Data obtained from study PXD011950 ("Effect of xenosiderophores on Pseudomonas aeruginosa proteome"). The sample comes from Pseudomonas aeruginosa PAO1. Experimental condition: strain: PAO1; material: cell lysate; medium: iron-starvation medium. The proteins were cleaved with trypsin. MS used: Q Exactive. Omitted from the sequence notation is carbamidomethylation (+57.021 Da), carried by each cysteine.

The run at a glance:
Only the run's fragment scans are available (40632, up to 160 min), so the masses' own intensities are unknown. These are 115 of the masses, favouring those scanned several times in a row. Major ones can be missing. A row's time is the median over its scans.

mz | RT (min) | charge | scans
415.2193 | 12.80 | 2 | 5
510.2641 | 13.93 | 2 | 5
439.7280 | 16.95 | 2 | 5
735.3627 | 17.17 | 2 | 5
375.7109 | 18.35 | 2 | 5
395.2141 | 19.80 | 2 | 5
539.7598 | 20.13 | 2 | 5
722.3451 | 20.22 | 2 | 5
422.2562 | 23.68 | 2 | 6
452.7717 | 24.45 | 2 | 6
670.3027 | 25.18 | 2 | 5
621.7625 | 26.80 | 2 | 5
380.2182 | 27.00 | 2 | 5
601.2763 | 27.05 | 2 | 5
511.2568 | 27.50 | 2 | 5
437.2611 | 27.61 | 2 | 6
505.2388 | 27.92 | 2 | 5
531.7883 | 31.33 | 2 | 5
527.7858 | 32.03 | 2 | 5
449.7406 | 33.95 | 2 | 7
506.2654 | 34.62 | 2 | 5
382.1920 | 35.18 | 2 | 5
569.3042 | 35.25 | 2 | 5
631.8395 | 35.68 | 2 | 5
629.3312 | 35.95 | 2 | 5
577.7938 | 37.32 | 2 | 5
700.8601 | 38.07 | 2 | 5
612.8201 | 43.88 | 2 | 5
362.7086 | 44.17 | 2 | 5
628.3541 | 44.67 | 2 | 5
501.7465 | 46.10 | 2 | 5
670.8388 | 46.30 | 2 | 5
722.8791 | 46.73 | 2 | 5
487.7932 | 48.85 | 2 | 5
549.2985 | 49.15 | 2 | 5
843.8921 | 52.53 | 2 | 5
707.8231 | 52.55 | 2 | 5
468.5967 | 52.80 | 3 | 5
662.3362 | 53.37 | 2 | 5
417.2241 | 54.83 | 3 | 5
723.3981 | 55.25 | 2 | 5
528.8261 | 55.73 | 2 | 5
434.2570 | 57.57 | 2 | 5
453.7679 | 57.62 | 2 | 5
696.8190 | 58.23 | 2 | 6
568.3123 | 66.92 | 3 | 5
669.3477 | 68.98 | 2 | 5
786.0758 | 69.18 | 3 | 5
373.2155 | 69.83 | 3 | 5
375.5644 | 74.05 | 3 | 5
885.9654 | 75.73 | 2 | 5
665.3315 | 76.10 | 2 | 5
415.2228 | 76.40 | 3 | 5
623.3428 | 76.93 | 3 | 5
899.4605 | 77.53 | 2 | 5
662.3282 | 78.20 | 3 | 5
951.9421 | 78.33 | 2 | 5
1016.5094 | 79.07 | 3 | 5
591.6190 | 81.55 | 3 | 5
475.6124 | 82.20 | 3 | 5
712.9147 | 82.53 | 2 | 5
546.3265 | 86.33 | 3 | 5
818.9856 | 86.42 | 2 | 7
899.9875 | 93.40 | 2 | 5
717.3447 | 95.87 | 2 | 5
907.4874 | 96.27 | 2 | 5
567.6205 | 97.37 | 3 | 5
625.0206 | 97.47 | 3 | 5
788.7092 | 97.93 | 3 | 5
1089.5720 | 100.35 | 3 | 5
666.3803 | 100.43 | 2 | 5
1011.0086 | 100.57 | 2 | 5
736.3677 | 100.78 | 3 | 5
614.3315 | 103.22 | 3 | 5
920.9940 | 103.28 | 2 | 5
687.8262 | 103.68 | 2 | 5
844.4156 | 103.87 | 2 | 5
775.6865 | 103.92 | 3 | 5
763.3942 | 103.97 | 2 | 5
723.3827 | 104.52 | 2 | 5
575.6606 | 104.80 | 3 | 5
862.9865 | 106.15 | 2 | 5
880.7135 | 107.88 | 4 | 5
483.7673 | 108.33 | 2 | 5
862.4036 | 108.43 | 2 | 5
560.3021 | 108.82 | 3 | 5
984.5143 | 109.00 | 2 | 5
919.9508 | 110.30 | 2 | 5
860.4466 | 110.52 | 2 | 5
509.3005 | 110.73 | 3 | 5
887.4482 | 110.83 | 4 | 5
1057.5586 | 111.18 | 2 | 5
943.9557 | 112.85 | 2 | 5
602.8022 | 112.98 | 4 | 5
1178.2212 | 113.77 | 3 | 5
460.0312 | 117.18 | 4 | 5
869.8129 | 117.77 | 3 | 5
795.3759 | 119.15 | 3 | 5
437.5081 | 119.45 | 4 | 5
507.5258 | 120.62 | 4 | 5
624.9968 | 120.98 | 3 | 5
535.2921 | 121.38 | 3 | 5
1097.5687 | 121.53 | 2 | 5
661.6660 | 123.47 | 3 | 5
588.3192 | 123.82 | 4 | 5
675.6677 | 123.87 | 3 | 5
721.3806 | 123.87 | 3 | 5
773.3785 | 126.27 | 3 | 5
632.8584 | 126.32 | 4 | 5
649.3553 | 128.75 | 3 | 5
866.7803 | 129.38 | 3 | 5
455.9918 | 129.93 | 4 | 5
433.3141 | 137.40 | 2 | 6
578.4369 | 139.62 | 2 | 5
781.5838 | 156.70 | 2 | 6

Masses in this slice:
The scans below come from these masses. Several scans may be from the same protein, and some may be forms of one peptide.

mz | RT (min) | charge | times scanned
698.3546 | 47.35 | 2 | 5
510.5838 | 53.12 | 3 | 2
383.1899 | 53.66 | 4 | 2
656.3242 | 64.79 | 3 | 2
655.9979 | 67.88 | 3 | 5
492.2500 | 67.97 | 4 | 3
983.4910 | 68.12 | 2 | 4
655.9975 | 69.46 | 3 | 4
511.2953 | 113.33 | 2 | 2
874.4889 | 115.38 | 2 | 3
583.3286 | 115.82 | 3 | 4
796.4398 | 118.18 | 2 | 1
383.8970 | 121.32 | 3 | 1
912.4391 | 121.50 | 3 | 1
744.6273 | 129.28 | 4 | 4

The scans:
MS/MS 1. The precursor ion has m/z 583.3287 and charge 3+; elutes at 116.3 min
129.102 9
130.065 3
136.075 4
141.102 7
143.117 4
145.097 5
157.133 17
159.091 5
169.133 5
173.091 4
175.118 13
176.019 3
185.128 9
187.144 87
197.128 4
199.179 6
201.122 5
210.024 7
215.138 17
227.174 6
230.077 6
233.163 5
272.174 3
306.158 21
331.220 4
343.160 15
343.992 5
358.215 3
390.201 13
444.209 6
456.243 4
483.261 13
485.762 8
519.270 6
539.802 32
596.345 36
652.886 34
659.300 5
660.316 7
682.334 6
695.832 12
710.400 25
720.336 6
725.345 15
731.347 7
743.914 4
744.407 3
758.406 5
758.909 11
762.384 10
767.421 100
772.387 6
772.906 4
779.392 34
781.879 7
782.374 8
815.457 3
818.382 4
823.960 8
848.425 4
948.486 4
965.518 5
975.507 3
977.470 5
Match: TLNDLLLSVPSTYRR [very strong, 99%]
From: phosphoribosylglycinamide formyltransferase 1 (pvdF, Q9I184)
Annotated peaks:
ion	m/z
imm Y	136.075
y1	175.118
a2	187.144
b2-H2O	197.128
int LL-CO	199.179
int LS	201.122
b2	215.138
int LL	227.174
int ND	230.077
y2	331.220
int LND	343.160
b4	444.209
int LNDL	456.243
y8^2+	483.261
y9^2+	539.802
y10^2+	596.345
y11^2+	652.886
y12^2+	710.400
y13-NH3^2+	758.909
y6-NH3	762.384
y13^2+	767.421
y14-NH3^2+	815.457
y14^2+	823.960
y8-NH3	948.486
y8	965.518

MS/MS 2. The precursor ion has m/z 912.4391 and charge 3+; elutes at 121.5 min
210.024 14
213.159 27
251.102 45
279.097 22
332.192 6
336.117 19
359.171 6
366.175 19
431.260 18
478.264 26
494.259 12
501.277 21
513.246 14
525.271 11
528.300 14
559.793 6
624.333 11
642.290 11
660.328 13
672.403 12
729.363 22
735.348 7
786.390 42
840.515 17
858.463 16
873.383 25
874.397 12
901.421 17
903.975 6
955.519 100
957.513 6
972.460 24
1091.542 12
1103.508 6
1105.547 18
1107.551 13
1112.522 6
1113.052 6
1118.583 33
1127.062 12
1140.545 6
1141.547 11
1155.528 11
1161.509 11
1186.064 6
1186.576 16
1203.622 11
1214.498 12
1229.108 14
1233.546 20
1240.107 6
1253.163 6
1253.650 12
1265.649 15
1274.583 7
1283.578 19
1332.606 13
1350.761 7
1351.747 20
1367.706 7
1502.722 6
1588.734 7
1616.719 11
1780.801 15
Match: DYGFAYRPGQQWFYPADLQVQGK as its M+1 isotope [very strong, 99%]
From: phosphoribosylglycinamide formyltransferase 1 (pvdF, Q9I184)
Annotated peaks:
ion	m/z
a2	251.102
b2	279.097
y3	332.192
b3	336.117
y4	431.260
y9^2+	478.264
y10^2+	559.793
int PADLQV	624.333
b11^2+	642.290
y6	672.403
y8	858.463
b7	873.383
y9	955.519
y10	1118.583
b10	1155.528
y11	1265.649
b11	1283.578
a13	1588.734
b13	1616.719

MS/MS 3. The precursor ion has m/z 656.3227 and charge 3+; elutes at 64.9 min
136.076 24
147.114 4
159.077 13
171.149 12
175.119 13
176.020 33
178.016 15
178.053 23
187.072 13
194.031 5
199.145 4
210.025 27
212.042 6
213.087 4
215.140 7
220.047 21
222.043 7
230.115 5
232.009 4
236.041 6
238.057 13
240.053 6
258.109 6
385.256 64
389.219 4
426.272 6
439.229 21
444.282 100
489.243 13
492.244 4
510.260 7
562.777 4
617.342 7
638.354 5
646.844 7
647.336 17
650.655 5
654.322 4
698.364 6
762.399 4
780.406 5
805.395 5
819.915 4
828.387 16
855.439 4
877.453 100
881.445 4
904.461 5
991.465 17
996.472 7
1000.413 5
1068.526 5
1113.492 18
Match: N[Deamidated]AAADKAGQYVPYKGEQR [very strong, 98%]
From: phosphoribosylglycinamide formyltransferase 1 (pvdF, Q9I184)
Annotated peaks:
ion	m/z
imm Y	136.076
a2	159.077
y1	175.119
b2	187.072
a3	230.115
b3	258.109
int PYK	389.219
y7^2+	439.229
y4	489.243
y5	617.342
precursor-NH3^3+	650.655
y11-NH3^2+	654.322
y12^2+	698.364
y13^2+	762.399
y6	780.406
y14^2+	819.915
b9	828.387
y15^2+	855.439
y7	877.453
b10	991.465

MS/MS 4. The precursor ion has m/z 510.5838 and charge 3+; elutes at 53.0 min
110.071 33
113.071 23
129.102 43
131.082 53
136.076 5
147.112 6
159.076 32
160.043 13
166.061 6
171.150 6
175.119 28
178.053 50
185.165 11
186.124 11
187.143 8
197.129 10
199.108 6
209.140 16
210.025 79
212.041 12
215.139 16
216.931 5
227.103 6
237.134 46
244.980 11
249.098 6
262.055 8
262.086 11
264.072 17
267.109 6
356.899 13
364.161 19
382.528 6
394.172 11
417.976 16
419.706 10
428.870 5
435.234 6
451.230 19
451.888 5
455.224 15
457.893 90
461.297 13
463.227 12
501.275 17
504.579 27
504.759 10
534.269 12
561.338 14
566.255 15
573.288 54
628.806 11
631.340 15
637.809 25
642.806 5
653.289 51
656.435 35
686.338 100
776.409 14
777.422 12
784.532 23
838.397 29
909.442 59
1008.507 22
Match: GTPEHVAGKSDFER [very strong, 99%]
From: phosphoribosylglycinamide formyltransferase 1 (pvdF, Q9I184)
Annotated peaks:
ion	m/z
imm H	110.071
a2	131.082
b2	159.076
y1	175.119
int GK	186.124
int TP	199.108
int HV-CO	209.140
int PE	227.103
int HV	237.134
int EH-H2O	249.098
int EH	267.109
int PEH	364.161
y7^2+	419.706
y3	451.230
y8^2+	455.224
y12^3+	457.893
int PEHV	463.227
precursor-H2O^3+	504.579
y9^2+	504.759
int PEHVA	534.269
y4	566.255
y10^2+	573.288
y11-H2O^2+	628.806
y11^2+	637.809
y5	653.289
y12^2+	686.338
y7	838.397
y8	909.442
y9	1008.507

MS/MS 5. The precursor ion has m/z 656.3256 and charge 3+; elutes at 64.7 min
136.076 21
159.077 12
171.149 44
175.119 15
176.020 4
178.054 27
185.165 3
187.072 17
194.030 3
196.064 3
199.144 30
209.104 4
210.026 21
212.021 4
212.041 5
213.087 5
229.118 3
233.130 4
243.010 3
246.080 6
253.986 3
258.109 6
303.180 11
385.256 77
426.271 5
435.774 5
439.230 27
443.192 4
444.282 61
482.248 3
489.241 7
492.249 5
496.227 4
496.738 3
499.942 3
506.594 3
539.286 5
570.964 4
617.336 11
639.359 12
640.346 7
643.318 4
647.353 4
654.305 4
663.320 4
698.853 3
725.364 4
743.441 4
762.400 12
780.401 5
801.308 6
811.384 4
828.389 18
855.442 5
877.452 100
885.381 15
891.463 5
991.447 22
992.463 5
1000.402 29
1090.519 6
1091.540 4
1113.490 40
The same precursor as scan 3 and at about the same time. The peaks in common include scan 3's y1, y4, y5, y6, y7, y7^2+, y13^2+ and y15^2+.
Match: N[Deamidated]AAADKAGQYVPYKGEQR [very strong, 98%]
From: phosphoribosylglycinamide formyltransferase 1 (pvdF, Q9I184)
Annotated peaks:
ion	m/z
imm Y	136.076
a2	159.077
y1	175.119
b2	187.072
b3	258.109
y2	303.180
y7^2+	439.230
y4	489.241
b10^2+	496.227
y5	617.336
y13^2+	762.400
y6	780.401
b9	828.389
y15^2+	855.442
y7	877.452
b10	991.447
b11	1090.519

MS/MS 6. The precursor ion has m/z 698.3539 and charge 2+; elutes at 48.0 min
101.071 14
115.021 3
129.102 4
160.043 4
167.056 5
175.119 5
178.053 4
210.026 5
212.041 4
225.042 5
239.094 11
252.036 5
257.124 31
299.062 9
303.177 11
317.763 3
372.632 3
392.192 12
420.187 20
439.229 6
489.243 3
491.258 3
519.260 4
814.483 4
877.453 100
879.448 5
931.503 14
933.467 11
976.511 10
Relative to scan 3, this peptide measures about 571.25 Da lighter. Recurring here: that scan's y1, y4, y7 and y7^2+.
Match: AGQYVPYKGEQR [very strong, 99%]
From: phosphoribosylglycinamide formyltransferase 1 (pvdF, Q9I184)
Annotated peaks:
ion	m/z
a2	101.071
y1	175.119
b3	257.124
y2	303.177
a4	392.192
b4	420.187
y7^2+	439.229
y4	489.243
a5	491.258
b5	519.260
y7	877.453
y8	976.511

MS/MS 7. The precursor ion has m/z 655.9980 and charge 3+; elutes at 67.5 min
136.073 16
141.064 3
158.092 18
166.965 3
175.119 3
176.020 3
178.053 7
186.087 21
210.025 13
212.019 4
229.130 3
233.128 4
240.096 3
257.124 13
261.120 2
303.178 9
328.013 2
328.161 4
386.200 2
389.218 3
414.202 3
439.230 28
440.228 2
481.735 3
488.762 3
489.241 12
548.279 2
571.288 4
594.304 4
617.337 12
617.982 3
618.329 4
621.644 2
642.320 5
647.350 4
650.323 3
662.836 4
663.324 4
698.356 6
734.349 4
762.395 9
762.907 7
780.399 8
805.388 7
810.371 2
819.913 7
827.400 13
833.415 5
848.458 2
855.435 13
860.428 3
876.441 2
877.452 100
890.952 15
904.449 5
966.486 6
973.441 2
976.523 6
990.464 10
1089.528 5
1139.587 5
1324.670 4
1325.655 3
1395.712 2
Compared with scan 3, the neutral mass is about 0.97 Da lighter. The peaks in common include scan 3's y5, y6, y7, y7^2+, y12^2+, y13^2+, y14^2+ and y15^2+. Moved by the same mass: that scan's b9 to 827.400.
Match: NAAADKAGQYVPYKGEQR [very strong, 99%]
From: phosphoribosylglycinamide formyltransferase 1 (pvdF, Q9I184)
Annotated peaks:
ion	m/z
imm Y	136.073
a2	158.092
y1	175.119
b2	186.087
a3	229.130
b3-NH3	240.096
b3	257.124
y2	303.178
b4	328.161
int AADK	386.200
int PYK	389.218
b9^2+	414.202
y7^2+	439.230
y8^2+	488.762
y4	489.241
b6	571.288
y16^3+	594.304
y5	617.337
y17^3+	617.982
b7	642.320
precursor-NH3^3+	650.323
y11^2+	662.836
y12^2+	698.356
y13^2+	762.395
y6	780.399
b9-NH3	810.371
y14^2+	819.913
b9	827.400
y15^2+	855.435
y7-NH3	860.428
y7	877.452
y16^2+	890.952
b10-NH3	973.441
y8	976.523
b10	990.464
b11	1089.528
y9	1139.587
y11	1324.670
y12	1395.712

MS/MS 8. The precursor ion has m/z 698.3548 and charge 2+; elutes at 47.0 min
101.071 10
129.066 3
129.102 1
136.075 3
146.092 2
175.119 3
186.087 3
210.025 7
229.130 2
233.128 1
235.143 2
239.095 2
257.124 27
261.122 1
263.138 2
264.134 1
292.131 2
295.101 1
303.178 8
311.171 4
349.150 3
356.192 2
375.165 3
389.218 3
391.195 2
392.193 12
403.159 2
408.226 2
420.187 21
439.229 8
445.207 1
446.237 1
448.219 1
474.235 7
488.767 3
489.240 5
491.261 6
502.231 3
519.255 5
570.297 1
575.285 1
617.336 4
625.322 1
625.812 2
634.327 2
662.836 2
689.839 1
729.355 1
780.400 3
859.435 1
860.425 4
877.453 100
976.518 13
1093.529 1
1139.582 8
The same precursor as scan 6. Recurring here: that scan's b4, b5, y1, y2, y4, y7, y7^2+ and y8.
Match: AGQYVPYKGEQR [very strong, 99%]
From: phosphoribosylglycinamide formyltransferase 1 (pvdF, Q9I184)
Annotated peaks:
ion	m/z
a2	101.071
b2	129.066
imm Y	136.075
y1	175.119
int GQ	186.087
a3	229.130
int PY-CO	233.128
int YV-CO	235.143
b3	257.124
int PY	261.122
int YV	263.138
int QY-CO	264.134
int QY	292.131
y2	303.178
int GQY	349.150
int PYK	389.218
int QYV	391.195
a4	392.193
b4-NH3	403.159
b4	420.187
y7^2+	439.229
int PYKG	446.237
int GQYV	448.219
b9-NH3^2+	474.235
y8^2+	488.767
y4	489.240
a5	491.261
b5-NH3	502.231
b5	519.255
y9^2+	570.297
int PYKGE	575.285
y5	617.336
y10-H2O^2+	625.322
y10-NH3^2+	625.812
y10^2+	634.327
y11^2+	662.836
precursor-NH3^2+	689.839
y6	780.400
y7-H2O	859.435
y7-NH3	860.425
y7	877.453
y8	976.518
b10	1093.529
y9	1139.582

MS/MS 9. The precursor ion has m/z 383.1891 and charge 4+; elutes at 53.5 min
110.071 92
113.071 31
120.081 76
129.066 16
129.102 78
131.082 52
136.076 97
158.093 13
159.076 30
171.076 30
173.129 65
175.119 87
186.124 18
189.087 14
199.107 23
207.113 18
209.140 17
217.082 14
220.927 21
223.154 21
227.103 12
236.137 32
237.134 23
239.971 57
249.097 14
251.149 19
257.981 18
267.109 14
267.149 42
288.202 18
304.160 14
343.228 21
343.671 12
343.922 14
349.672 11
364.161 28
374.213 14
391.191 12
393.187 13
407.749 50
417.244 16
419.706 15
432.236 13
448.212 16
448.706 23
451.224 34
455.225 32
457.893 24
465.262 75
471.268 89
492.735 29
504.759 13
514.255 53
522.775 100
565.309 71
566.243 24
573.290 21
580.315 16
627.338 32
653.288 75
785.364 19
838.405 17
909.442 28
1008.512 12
The same neutral mass as scan 4, in a different charge state. Recurring here: scan 4's y7, y7^2+, y8, y8^2+, y9, y9^2+, y10^2+ and y12^3+.
Match: GTPEHVAGKSDFER [very strong, 99%]
From: phosphoribosylglycinamide formyltransferase 1 (pvdF, Q9I184)
Annotated peaks:
ion	m/z
imm H	110.071
imm F	120.081
a2	131.082
y1-NH3	158.093
b2	159.076
y1	175.119
y2	304.160
y12^4+	343.671
y12^4+ iso1	343.922
int PEH	364.161
y7^2+	419.706
y8^2+	455.225
y12^3+	457.893
y9^2+	504.759
y10^2+	573.290
y5	653.288
y7	838.405
y8	909.442
y9	1008.512

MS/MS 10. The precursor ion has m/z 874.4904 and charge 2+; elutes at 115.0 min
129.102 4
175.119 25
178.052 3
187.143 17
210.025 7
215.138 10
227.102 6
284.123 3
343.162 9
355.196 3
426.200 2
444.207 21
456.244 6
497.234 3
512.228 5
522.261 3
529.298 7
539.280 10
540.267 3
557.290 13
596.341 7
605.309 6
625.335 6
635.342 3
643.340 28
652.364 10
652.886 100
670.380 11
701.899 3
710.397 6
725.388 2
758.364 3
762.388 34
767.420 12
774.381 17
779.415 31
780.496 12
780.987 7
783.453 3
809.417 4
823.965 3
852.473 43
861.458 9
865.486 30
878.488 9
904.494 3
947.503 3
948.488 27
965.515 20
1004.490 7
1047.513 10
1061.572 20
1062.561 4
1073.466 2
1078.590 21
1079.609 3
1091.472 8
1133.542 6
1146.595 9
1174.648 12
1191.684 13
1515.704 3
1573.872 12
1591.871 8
The same neutral mass as scan 1, at another charge. The peaks in common include that scan's b4, y1, y8, y10^2+, y11^2+, y12^2+, y13^2+ and y14^2+.
Match: TLNDLLLSVPSTYRR [very strong, 99%]
From: phosphoribosylglycinamide formyltransferase 1 (pvdF, Q9I184)
Annotated peaks:
ion	m/z
y1	175.119
a2	187.143
b2	215.138
int LND	343.162
b4-H2O	426.200
b4	444.207
int LNDL	456.244
a5	529.298
b5-H2O	539.280
b5-NH3	540.267
b5	557.290
y10^2+	596.341
b6-H2O	652.364
y11^2+	652.886
b6	670.380
y12-NH3^2+	701.899
y12^2+	710.397
y6-NH3	762.388
y13^2+	767.420
y6	779.415
b7	783.453
y14^2+	823.965
b8-H2O	852.473
y7-NH3	861.458
precursor-H2O^2+	865.486
y7	878.488
y8-H2O	947.503
y8-NH3	948.488
y8	965.515
y9-NH3	1061.572
y9	1078.590
y10-NH3	1174.648
y10	1191.684
b14	1573.872

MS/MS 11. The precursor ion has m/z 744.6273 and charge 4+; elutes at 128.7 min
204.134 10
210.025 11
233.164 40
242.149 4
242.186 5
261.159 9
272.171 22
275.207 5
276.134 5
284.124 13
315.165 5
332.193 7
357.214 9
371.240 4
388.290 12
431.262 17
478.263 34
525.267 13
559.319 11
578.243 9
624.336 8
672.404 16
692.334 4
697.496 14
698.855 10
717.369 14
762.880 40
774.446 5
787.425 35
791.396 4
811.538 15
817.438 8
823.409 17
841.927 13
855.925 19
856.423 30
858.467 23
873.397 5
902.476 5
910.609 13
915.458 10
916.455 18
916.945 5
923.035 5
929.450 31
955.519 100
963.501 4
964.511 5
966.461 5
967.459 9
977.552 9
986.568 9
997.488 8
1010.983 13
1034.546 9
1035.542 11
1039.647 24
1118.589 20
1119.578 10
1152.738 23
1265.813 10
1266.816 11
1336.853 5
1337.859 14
Match: IKDYGFAYRPGQQWFYPADLQVQGK [very strong, 99%]
From: phosphoribosylglycinamide formyltransferase 1 (pvdF, Q9I184)
Annotated peaks:
ion	m/z
y2	204.134
int LQ	242.149
b2	242.186
int GFA	276.134
int PAD	284.124
y3-NH3	315.165
y3	332.193
b3	357.214
y4	431.262
y9^2+	478.263
int PADLQ	525.267
y5	559.319
int PADLQV	624.336
y6	672.404
b12^2+	698.855
y12-H2O^2+	717.369
b13^2+	762.880
y7	787.425
b14^2+	855.925
b14^2+ iso1	856.423
y8	858.467
b15^2+	929.450
y9	955.519
b16^2+	1010.983
y10	1118.589
Likely also present: LFQDYDLALLEVNPLVIKK, 3+, precursor 744.43. Ions: b2 261.159, y2 275.207, y3 388.290, y6 697.496, y7 811.538, y8 910.609, b8 966.461, y9 1039.647, y10 1152.738, y11 1265.813, y12 1336.853

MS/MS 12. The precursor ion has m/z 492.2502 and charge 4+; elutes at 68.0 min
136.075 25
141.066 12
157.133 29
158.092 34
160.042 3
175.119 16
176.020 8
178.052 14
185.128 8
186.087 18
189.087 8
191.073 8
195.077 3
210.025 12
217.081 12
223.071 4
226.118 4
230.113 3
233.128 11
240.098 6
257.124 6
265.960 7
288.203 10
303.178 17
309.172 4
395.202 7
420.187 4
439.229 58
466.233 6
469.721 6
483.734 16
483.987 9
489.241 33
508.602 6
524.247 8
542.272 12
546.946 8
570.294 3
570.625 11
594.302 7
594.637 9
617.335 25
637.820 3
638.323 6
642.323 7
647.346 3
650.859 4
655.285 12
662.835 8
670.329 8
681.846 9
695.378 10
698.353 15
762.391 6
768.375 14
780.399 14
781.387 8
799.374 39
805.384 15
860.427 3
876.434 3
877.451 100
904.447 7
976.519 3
The same neutral mass as scan 7, in a different charge state and at about the same time. Recurring here: scan 7's y5, y6, y7, y7^2+, y8, y11^2+, y12^2+ and y16^3+.
Match: NAAADKAGQYVPYKGEQR [very strong, 99%]
From: phosphoribosylglycinamide formyltransferase 1 (pvdF, Q9I184)
Annotated peaks:
ion	m/z
imm Y	136.075
a2	158.092
y1	175.119
b2	186.087
b3-NH3	240.098
b3	257.124
y2	303.178
y5^2+	309.172
int AGQY	420.187
y7^2+	439.229
y4	489.241
y13^3+	508.602
y14^3+	546.946
y9^2+	570.294
y15^3+	570.625
y16^3+	594.302
y16^3+ iso1	594.637
y5	617.335
b7	642.323
y11^2+	662.835
y12^2+	698.353
y6	780.399
y7-NH3	860.427
y7	877.451
y8	976.519

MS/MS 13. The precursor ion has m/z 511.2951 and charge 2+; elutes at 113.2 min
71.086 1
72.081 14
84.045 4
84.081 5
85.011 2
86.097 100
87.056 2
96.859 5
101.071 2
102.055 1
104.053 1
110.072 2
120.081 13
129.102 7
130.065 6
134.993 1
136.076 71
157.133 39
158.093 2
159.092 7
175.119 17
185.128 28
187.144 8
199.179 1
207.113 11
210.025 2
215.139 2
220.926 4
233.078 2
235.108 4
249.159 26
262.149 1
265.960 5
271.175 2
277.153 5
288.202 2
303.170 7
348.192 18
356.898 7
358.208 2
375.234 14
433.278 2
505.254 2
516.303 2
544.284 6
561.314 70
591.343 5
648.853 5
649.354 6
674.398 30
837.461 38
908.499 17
Match: LAYIWSLR [very strong, 99%]
From: phosphoribosylglycinamide formyltransferase 1 (pvdF, Q9I184)
Annotated peaks:
ion	m/z
imm L/I	86.097
imm Y	136.076
a2	157.133
y1-NH3	158.093
imm W	159.092
y1	175.119
b2	185.128
int AY-CO	207.113
int AY	235.108
int YI-CO	249.159
y2-NH3	271.175
int YI	277.153
y2	288.202
b3	348.192
y3-NH3	358.208
y3	375.234
y4-NH3	544.284
y4	561.314
y5	674.398
y6	837.461
y7	908.499

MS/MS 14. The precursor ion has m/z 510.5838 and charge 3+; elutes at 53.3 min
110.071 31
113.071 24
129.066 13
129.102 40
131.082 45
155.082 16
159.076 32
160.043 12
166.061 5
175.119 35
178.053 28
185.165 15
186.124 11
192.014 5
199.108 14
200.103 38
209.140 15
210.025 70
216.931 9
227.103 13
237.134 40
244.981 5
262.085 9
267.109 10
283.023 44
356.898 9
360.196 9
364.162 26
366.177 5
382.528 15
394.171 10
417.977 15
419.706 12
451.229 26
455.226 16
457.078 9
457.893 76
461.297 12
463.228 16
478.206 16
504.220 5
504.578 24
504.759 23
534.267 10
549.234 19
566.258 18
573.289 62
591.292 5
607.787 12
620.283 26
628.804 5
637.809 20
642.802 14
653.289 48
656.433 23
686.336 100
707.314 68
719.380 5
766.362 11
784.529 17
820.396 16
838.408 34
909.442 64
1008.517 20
Same precursor as scan 4 and at about the same time. The peaks in common include scan 4's y8, y8^2+, y9, y9^2+, y10^2+, y11^2+, y12^2+ and y12^3+.
Match: GTPEHVAGKSDFER [very strong, 99%]
From: phosphoribosylglycinamide formyltransferase 1 (pvdF, Q9I184)
Annotated peaks:
ion	m/z
imm H	110.071
int AG	129.066
a2	131.082
b2	159.076
y1	175.119
int GK	186.124
int TP	199.108
int HV-CO	209.140
int PE	227.103
int HV	237.134
int EH	267.109
int PEH	364.162
b8-H2O^2+	366.177
y7^2+	419.706
y3	451.229
y8^2+	455.226
y12^3+	457.893
int PEHV	463.228
b5-H2O	504.220
precursor-H2O^3+	504.578
y9^2+	504.759
int PEHVA	534.267
y4-NH3	549.234
y4	566.258
y10^2+	573.289
int PEHVAG	591.292
y11-H2O^2+	628.804
y11^2+	637.809
y5	653.289
y12^2+	686.336
y7-H2O	820.396
y7	838.408
y8	909.442
y9	1008.517

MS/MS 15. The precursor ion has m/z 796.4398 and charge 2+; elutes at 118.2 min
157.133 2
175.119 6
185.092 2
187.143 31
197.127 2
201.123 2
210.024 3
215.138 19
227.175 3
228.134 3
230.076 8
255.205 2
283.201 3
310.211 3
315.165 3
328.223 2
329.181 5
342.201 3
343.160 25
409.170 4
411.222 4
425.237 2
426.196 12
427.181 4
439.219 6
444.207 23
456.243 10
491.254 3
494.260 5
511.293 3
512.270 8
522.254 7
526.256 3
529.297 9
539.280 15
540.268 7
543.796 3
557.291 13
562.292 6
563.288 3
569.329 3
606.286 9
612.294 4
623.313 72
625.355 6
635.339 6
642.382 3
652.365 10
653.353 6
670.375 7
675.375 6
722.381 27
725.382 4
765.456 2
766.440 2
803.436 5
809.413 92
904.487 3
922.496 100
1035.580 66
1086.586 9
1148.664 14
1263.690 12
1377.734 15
Compared with scan 1, this peptide measures about 156.10 Da lighter. Shared peaks include that scan's b2, b4 and y1. Shifted by that mass: that scan's y8 to 809.413 (y7 here).
Match: TLNDLLLSVPSTYR [very strong, 99%]
From: phosphoribosylglycinamide formyltransferase 1 (pvdF, Q9I184)
Annotated peaks:
ion	m/z
y1	175.119
int PS	185.092
a2	187.143
b2-H2O	197.127
int LS	201.123
b2	215.138
int LL	227.175
int LN	228.134
int ND	230.076
b3	329.181
int DLL	342.201
int LND	343.160
b4-H2O	426.196
b4-NH3	427.181
b4	444.207
int LNDL	456.243
y4	526.256
a5	529.297
b5-H2O	539.280
b5-NH3	540.268
b5	557.291
y5-NH3	606.286
y5	623.313
a6	642.382
b6-H2O	652.365
b6-NH3	653.353
b6	670.375
y6	722.381
b7-NH3	766.440
y7	809.413
y8-H2O	904.487
y8	922.496
y9	1035.580
y10	1148.664
y11	1263.690
y12	1377.734

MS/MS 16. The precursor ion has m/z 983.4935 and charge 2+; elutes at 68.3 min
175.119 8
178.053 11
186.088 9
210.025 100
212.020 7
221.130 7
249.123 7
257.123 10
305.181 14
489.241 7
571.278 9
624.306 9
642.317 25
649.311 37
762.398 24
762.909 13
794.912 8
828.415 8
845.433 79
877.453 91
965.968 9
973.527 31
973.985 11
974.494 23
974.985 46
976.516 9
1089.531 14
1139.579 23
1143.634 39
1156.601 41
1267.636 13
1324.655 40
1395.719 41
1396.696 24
The same neutral mass as scan 7, in a different charge state. Shared peaks include scan 7's b11, y1, y4, y7, y8, y9, y11 and y13^2+.
Match: NAAADKAGQYVPYKGEQR [very strong, 99%]
From: phosphoribosylglycinamide formyltransferase 1 (pvdF, Q9I184)
Annotated peaks:
ion	m/z
y1	175.119
b2	186.088
b3	257.123
y4	489.241
b6	571.278
b7-H2O	624.306
b7	642.317
y13^2+	762.398
y7	877.453
precursor-H2O^2+	974.494
precursor-NH3^2+	974.985
y8	976.516
b11	1089.531
y9	1139.579
y10	1267.636
y11	1324.655

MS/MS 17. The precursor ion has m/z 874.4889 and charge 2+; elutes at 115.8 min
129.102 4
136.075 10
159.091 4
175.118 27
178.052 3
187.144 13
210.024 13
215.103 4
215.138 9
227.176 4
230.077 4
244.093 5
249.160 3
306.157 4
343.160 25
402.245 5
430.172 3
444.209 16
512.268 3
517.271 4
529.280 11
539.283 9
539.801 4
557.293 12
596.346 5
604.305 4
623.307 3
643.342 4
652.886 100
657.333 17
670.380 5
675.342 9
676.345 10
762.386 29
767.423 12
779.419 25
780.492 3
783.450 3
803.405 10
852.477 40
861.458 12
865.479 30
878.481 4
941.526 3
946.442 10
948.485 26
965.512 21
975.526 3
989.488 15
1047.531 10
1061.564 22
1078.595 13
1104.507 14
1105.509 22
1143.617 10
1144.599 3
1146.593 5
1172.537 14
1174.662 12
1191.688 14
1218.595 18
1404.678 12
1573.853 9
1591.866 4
Same neutral mass as scan 1, at another charge. Recurring here: scan 1's b2, b4, y1, y8, y9^2+, y10^2+, y11^2+ and y13^2+.
Match: TLNDLLLSVPSTYRR [very strong, 99%]
From: phosphoribosylglycinamide formyltransferase 1 (pvdF, Q9I184)
Annotated peaks:
ion	m/z
imm Y	136.075
y1	175.118
a2	187.144
b2	215.138
int LL	227.176
int ND	230.077
int LND	343.160
b4	444.209
b5-H2O	539.283
y9^2+	539.801
b5	557.293
y10^2+	596.346
y11^2+	652.886
b6	670.380
y6-NH3	762.386
y13^2+	767.423
y6	779.419
b7	783.450
b8-H2O	852.477
y7-NH3	861.458
precursor-H2O^2+	865.479
y7	878.481
y8-NH3	948.485
y8	965.512
y9-NH3	1061.564
y9	1078.595
y10-NH3	1174.662
y10	1191.688
b14	1573.853

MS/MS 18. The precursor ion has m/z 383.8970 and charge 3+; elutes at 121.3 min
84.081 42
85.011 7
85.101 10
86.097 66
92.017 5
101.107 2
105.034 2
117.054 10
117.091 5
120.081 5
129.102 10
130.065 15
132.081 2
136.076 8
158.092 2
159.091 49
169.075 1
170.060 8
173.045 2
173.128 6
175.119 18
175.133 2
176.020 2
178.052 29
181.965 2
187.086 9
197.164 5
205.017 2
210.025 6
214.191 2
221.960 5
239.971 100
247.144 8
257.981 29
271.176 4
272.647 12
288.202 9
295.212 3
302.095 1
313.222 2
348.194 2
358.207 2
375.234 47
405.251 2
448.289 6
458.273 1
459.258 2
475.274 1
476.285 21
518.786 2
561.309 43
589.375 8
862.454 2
Compared with scan 13, this peptide measures about 128.09 Da heavier. Recurring here: that scan's y1, y2, y3 and y4. Shifted by that mass: scan 13's b2 to 313.222 (b3 here), b3 to 476.285 (b4 here).
Match: KLAYIWSLR [very strong, 99%]
From: phosphoribosylglycinamide formyltransferase 1 (pvdF, Q9I184)
Annotated peaks:
ion	m/z
imm K-NH3	84.081
imm L/I	86.097
a1	101.107
imm Y	136.076
y1-NH3	158.092
imm W	159.091
y1	175.119
a2	214.191
y2-NH3	271.176
y4-NH3^2+	272.647
y2	288.202
b3-H2O	295.212
b3	313.222
int LAY	348.194
y3-NH3	358.207
y3	375.234
a4	448.289
b4-H2O	458.273
b4-NH3	459.258
b4	476.285
y4	561.309

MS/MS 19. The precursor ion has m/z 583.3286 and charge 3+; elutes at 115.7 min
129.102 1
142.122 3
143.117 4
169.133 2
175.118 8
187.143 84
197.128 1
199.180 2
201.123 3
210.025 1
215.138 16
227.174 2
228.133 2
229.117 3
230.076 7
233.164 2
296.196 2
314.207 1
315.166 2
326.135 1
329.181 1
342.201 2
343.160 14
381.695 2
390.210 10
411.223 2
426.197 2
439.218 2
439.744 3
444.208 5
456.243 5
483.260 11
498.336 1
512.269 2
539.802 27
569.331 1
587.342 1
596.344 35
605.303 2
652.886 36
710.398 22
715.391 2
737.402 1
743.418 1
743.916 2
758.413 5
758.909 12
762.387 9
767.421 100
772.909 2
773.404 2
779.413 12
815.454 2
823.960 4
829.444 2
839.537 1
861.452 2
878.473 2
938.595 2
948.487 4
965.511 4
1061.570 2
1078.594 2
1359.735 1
Same precursor as scan 1. The peaks in common include that scan's y8, y8^2+, y9^2+, y10^2+, y11^2+, y12^2+, y13^2+ and y14^2+.
Match: TLNDLLLSVPSTYRR [very strong, 99%]
From: phosphoribosylglycinamide formyltransferase 1 (pvdF, Q9I184)
Annotated peaks:
ion	m/z
y1	175.118
a2	187.143
b2-H2O	197.128
int LL-CO	199.180
int LS	201.123
b2	215.138
int LL	227.174
int LN	228.133
int DL	229.117
int ND	230.076
int LLS-H2O	296.196
int LLS	314.207
b3	329.181
int DLL	342.201
int LND	343.160
y6-NH3^2+	381.695
y6^2+	390.210
b4-H2O	426.197
y7^2+	439.744
b4	444.208
int LNDL	456.243
y8^2+	483.260
y9^2+	539.802
y10-H2O^2+	587.342
y10^2+	596.344
int PSTYR	605.303
y11^2+	652.886
y12^2+	710.398
y13-H2O^2+	758.413
y13-NH3^2+	758.909
y6-NH3	762.387
y13^2+	767.421
y6	779.413
y14-NH3^2+	815.454
y14^2+	823.960
y7-NH3	861.452
y7	878.473
y8-NH3	948.487
y8	965.511
y9-NH3	1061.570
y9	1078.594

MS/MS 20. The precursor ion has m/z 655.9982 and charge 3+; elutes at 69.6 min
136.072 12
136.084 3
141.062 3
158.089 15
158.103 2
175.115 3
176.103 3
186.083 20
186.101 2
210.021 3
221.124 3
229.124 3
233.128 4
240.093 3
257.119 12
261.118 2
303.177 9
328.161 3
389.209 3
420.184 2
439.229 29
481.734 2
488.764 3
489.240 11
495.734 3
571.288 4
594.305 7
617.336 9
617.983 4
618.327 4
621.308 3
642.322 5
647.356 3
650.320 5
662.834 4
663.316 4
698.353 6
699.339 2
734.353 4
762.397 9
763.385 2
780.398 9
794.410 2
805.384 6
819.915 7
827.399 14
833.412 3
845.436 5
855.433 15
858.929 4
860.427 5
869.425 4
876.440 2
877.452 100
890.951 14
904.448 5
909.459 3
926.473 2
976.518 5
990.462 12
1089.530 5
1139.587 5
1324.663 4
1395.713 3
The same neutral mass as scan 16, at another charge. The peaks in common include that scan's b7, b11, y4, y7, y8, y9, y11 and y13^2+.
Match: NAAADKAGQYVPYKGEQR [very strong, 99%]
From: phosphoribosylglycinamide formyltransferase 1 (pvdF, Q9I184)
Annotated peaks:
ion	m/z
y2	303.177
b4	328.161
y7^2+	439.229
y8^2+	488.764
y4	489.240
b10^2+	495.734
b6	571.288
y16^3+	594.305
y5	617.336
y17^3+	617.983
b7	642.322
precursor-NH3^3+	650.320
y11^2+	662.834
y12^2+	698.353
b8	699.339
y13^2+	762.397
y6	780.398
y14^2+	819.915
b9	827.399
y15^2+	855.433
y7-NH3	860.427
y7	877.452
y16^2+	890.951
y17^2+	926.473
y8	976.518
b10	990.462
b11	1089.530
y9	1139.587
y11	1324.663

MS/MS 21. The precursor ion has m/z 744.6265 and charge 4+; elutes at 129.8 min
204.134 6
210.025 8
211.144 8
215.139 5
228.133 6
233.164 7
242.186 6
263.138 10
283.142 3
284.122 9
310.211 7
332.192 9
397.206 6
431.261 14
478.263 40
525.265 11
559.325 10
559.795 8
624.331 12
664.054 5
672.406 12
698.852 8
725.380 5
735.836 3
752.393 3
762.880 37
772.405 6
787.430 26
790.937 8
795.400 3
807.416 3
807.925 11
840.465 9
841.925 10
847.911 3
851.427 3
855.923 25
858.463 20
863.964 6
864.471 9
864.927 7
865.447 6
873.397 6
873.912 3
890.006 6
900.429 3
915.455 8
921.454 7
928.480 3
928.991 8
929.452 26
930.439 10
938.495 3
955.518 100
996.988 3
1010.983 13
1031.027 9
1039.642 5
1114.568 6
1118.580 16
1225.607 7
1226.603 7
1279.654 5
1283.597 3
Same precursor as scan 11. Shared peaks include that scan's y3, y4, y6, y7, y8, y9, y9^2+ and y10.
Match: IKDYGFAYRPGQQWFYPADLQVQGK [very strong, 99%]
From: phosphoribosylglycinamide formyltransferase 1 (pvdF, Q9I184)
Annotated peaks:
ion	m/z
y2	204.134
int QV	228.133
b2	242.186
int PGQ	283.142
int PAD	284.122
y3	332.192
int PADL	397.206
y4	431.261
y9^2+	478.263
int PADLQ	525.265
y10^2+	559.795
int PADLQV	624.331
y6	672.406
b12^2+	698.852
b13^2+	762.880
y7	787.430
b7	795.400
b14^2+	855.923
y8	858.463
b15^2+	929.452
y9-NH3	938.495
y9	955.518
b16^2+	1010.983
b9	1114.568
y10	1118.580

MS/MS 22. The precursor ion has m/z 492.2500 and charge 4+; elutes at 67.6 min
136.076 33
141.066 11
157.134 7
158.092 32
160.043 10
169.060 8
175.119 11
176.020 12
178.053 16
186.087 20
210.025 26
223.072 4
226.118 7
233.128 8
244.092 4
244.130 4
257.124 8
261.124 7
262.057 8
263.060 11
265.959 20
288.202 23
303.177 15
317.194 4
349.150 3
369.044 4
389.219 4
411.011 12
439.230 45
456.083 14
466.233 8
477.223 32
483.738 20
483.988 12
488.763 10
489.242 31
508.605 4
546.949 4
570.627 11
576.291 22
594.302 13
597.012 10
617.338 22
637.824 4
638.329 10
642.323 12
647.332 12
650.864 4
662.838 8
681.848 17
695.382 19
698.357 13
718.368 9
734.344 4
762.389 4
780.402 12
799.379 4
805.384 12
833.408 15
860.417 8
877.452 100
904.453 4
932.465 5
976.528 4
Same precursor as scan 12 and at about the same time. The peaks in common include that scan's y7^2+, y8, y11^2+, y12^2+, y13^3+, y14^3+, y15^3+ and y16^3+.
Match: NAAADKAGQYVPYKGEQR [very strong, 99%]
From: phosphoribosylglycinamide formyltransferase 1 (pvdF, Q9I184)
Annotated peaks:
ion	m/z
imm Y	136.076
a2	158.092
b2-NH3	169.060
y1	175.119
b2	186.087
int PY-CO	233.128
int DK	244.130
b3	257.124
int PY	261.124
y2	303.177
int GQY	349.150
int PYK	389.219
y7^2+	439.230
y8^2+	488.763
y4	489.242
y13^3+	508.605
y14^3+	546.949
y15^3+	570.627
y16^3+	594.302
y5	617.338
b7	642.323
y11^2+	662.838
y12^2+	698.357
y6	780.402
y7-NH3	860.417
y7	877.452
y8	976.528

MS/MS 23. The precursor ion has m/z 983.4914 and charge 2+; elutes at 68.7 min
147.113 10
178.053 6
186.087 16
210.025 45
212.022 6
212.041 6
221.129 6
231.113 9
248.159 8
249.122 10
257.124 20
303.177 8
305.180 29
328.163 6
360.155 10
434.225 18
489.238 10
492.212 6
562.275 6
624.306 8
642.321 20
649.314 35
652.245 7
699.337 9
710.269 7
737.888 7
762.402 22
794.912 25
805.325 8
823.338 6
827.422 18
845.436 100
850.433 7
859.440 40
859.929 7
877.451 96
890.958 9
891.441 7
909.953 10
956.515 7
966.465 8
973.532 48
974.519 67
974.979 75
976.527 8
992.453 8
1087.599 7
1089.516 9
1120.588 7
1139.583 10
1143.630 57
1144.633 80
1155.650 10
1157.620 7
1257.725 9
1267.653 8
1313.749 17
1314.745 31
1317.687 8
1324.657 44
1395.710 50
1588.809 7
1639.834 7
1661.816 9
The same neutral mass as scan 22, in a different charge state. Recurring here: scan 22's b2, b3, b7, y2, y4, y7 and y8.
Match: NAAADKAGQYVPYKGEQR [very strong, 99%]
From: phosphoribosylglycinamide formyltransferase 1 (pvdF, Q9I184)
Annotated peaks:
ion	m/z
b2	186.087
b3	257.124
y2	303.177
b4	328.163
y4	489.238
b7-H2O	624.306
b7	642.321
b8	699.337
y13^2+	762.402
y7-H2O	859.440
y7	877.451
y16^2+	890.958
precursor-NH3^2+	974.979
y8	976.527
b11	1089.516
y9	1139.583
y10	1267.653
y11	1324.657
y12	1395.710
Likely also present: FTENCGIGIKPVSQEGTK, 2+, precursor 982.99. Ions: y1 147.113, y2 248.159, b2 249.122, y3 305.180, y4 434.225, y6 649.314, y8 845.436, y9 973.532, b9 992.453, y11 1143.630, y13 1313.749

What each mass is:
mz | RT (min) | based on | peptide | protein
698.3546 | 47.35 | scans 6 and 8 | AGQYVPYKGEQR | pvdF
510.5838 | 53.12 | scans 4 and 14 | GTPEHVAGKSDFER | pvdF
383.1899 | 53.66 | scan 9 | GTPEHVAGKSDFER | pvdF
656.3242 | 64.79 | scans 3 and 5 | N[Deamidated]AAADKAGQYVPYKGEQR | pvdF
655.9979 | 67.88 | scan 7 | NAAADKAGQYVPYKGEQR | pvdF
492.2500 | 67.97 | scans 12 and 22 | NAAADKAGQYVPYKGEQR | pvdF
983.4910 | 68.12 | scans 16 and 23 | NAAADKAGQYVPYKGEQR | pvdF
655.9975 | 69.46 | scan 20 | NAAADKAGQYVPYKGEQR | pvdF
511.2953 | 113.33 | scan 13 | LAYIWSLR | pvdF
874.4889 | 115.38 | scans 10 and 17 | TLNDLLLSVPSTYRR | pvdF
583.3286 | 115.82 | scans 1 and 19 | TLNDLLLSVPSTYRR | pvdF
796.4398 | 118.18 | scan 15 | TLNDLLLSVPSTYR | pvdF
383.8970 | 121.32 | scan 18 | KLAYIWSLR | pvdF
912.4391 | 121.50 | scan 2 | DYGFAYRPGQQWFYPADLQVQGK as its M+1 isotope | pvdF
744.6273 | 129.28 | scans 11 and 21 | IKDYGFAYRPGQQWFYPADLQVQGK | pvdF

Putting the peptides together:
- Scans 1, 2, 3, 4, 5, 6, 7, 8, 9, 10, 11, 12, 13, 14, 15, 16, 17, 18, 19, 20, 21, 22 and 23: 9 peptides of phosphoribosylglycinamide formyltransferase 1 (pvdF, Q9I184). These scans cover residues 5-31, 73-112 and 116-129 of its 275 residues.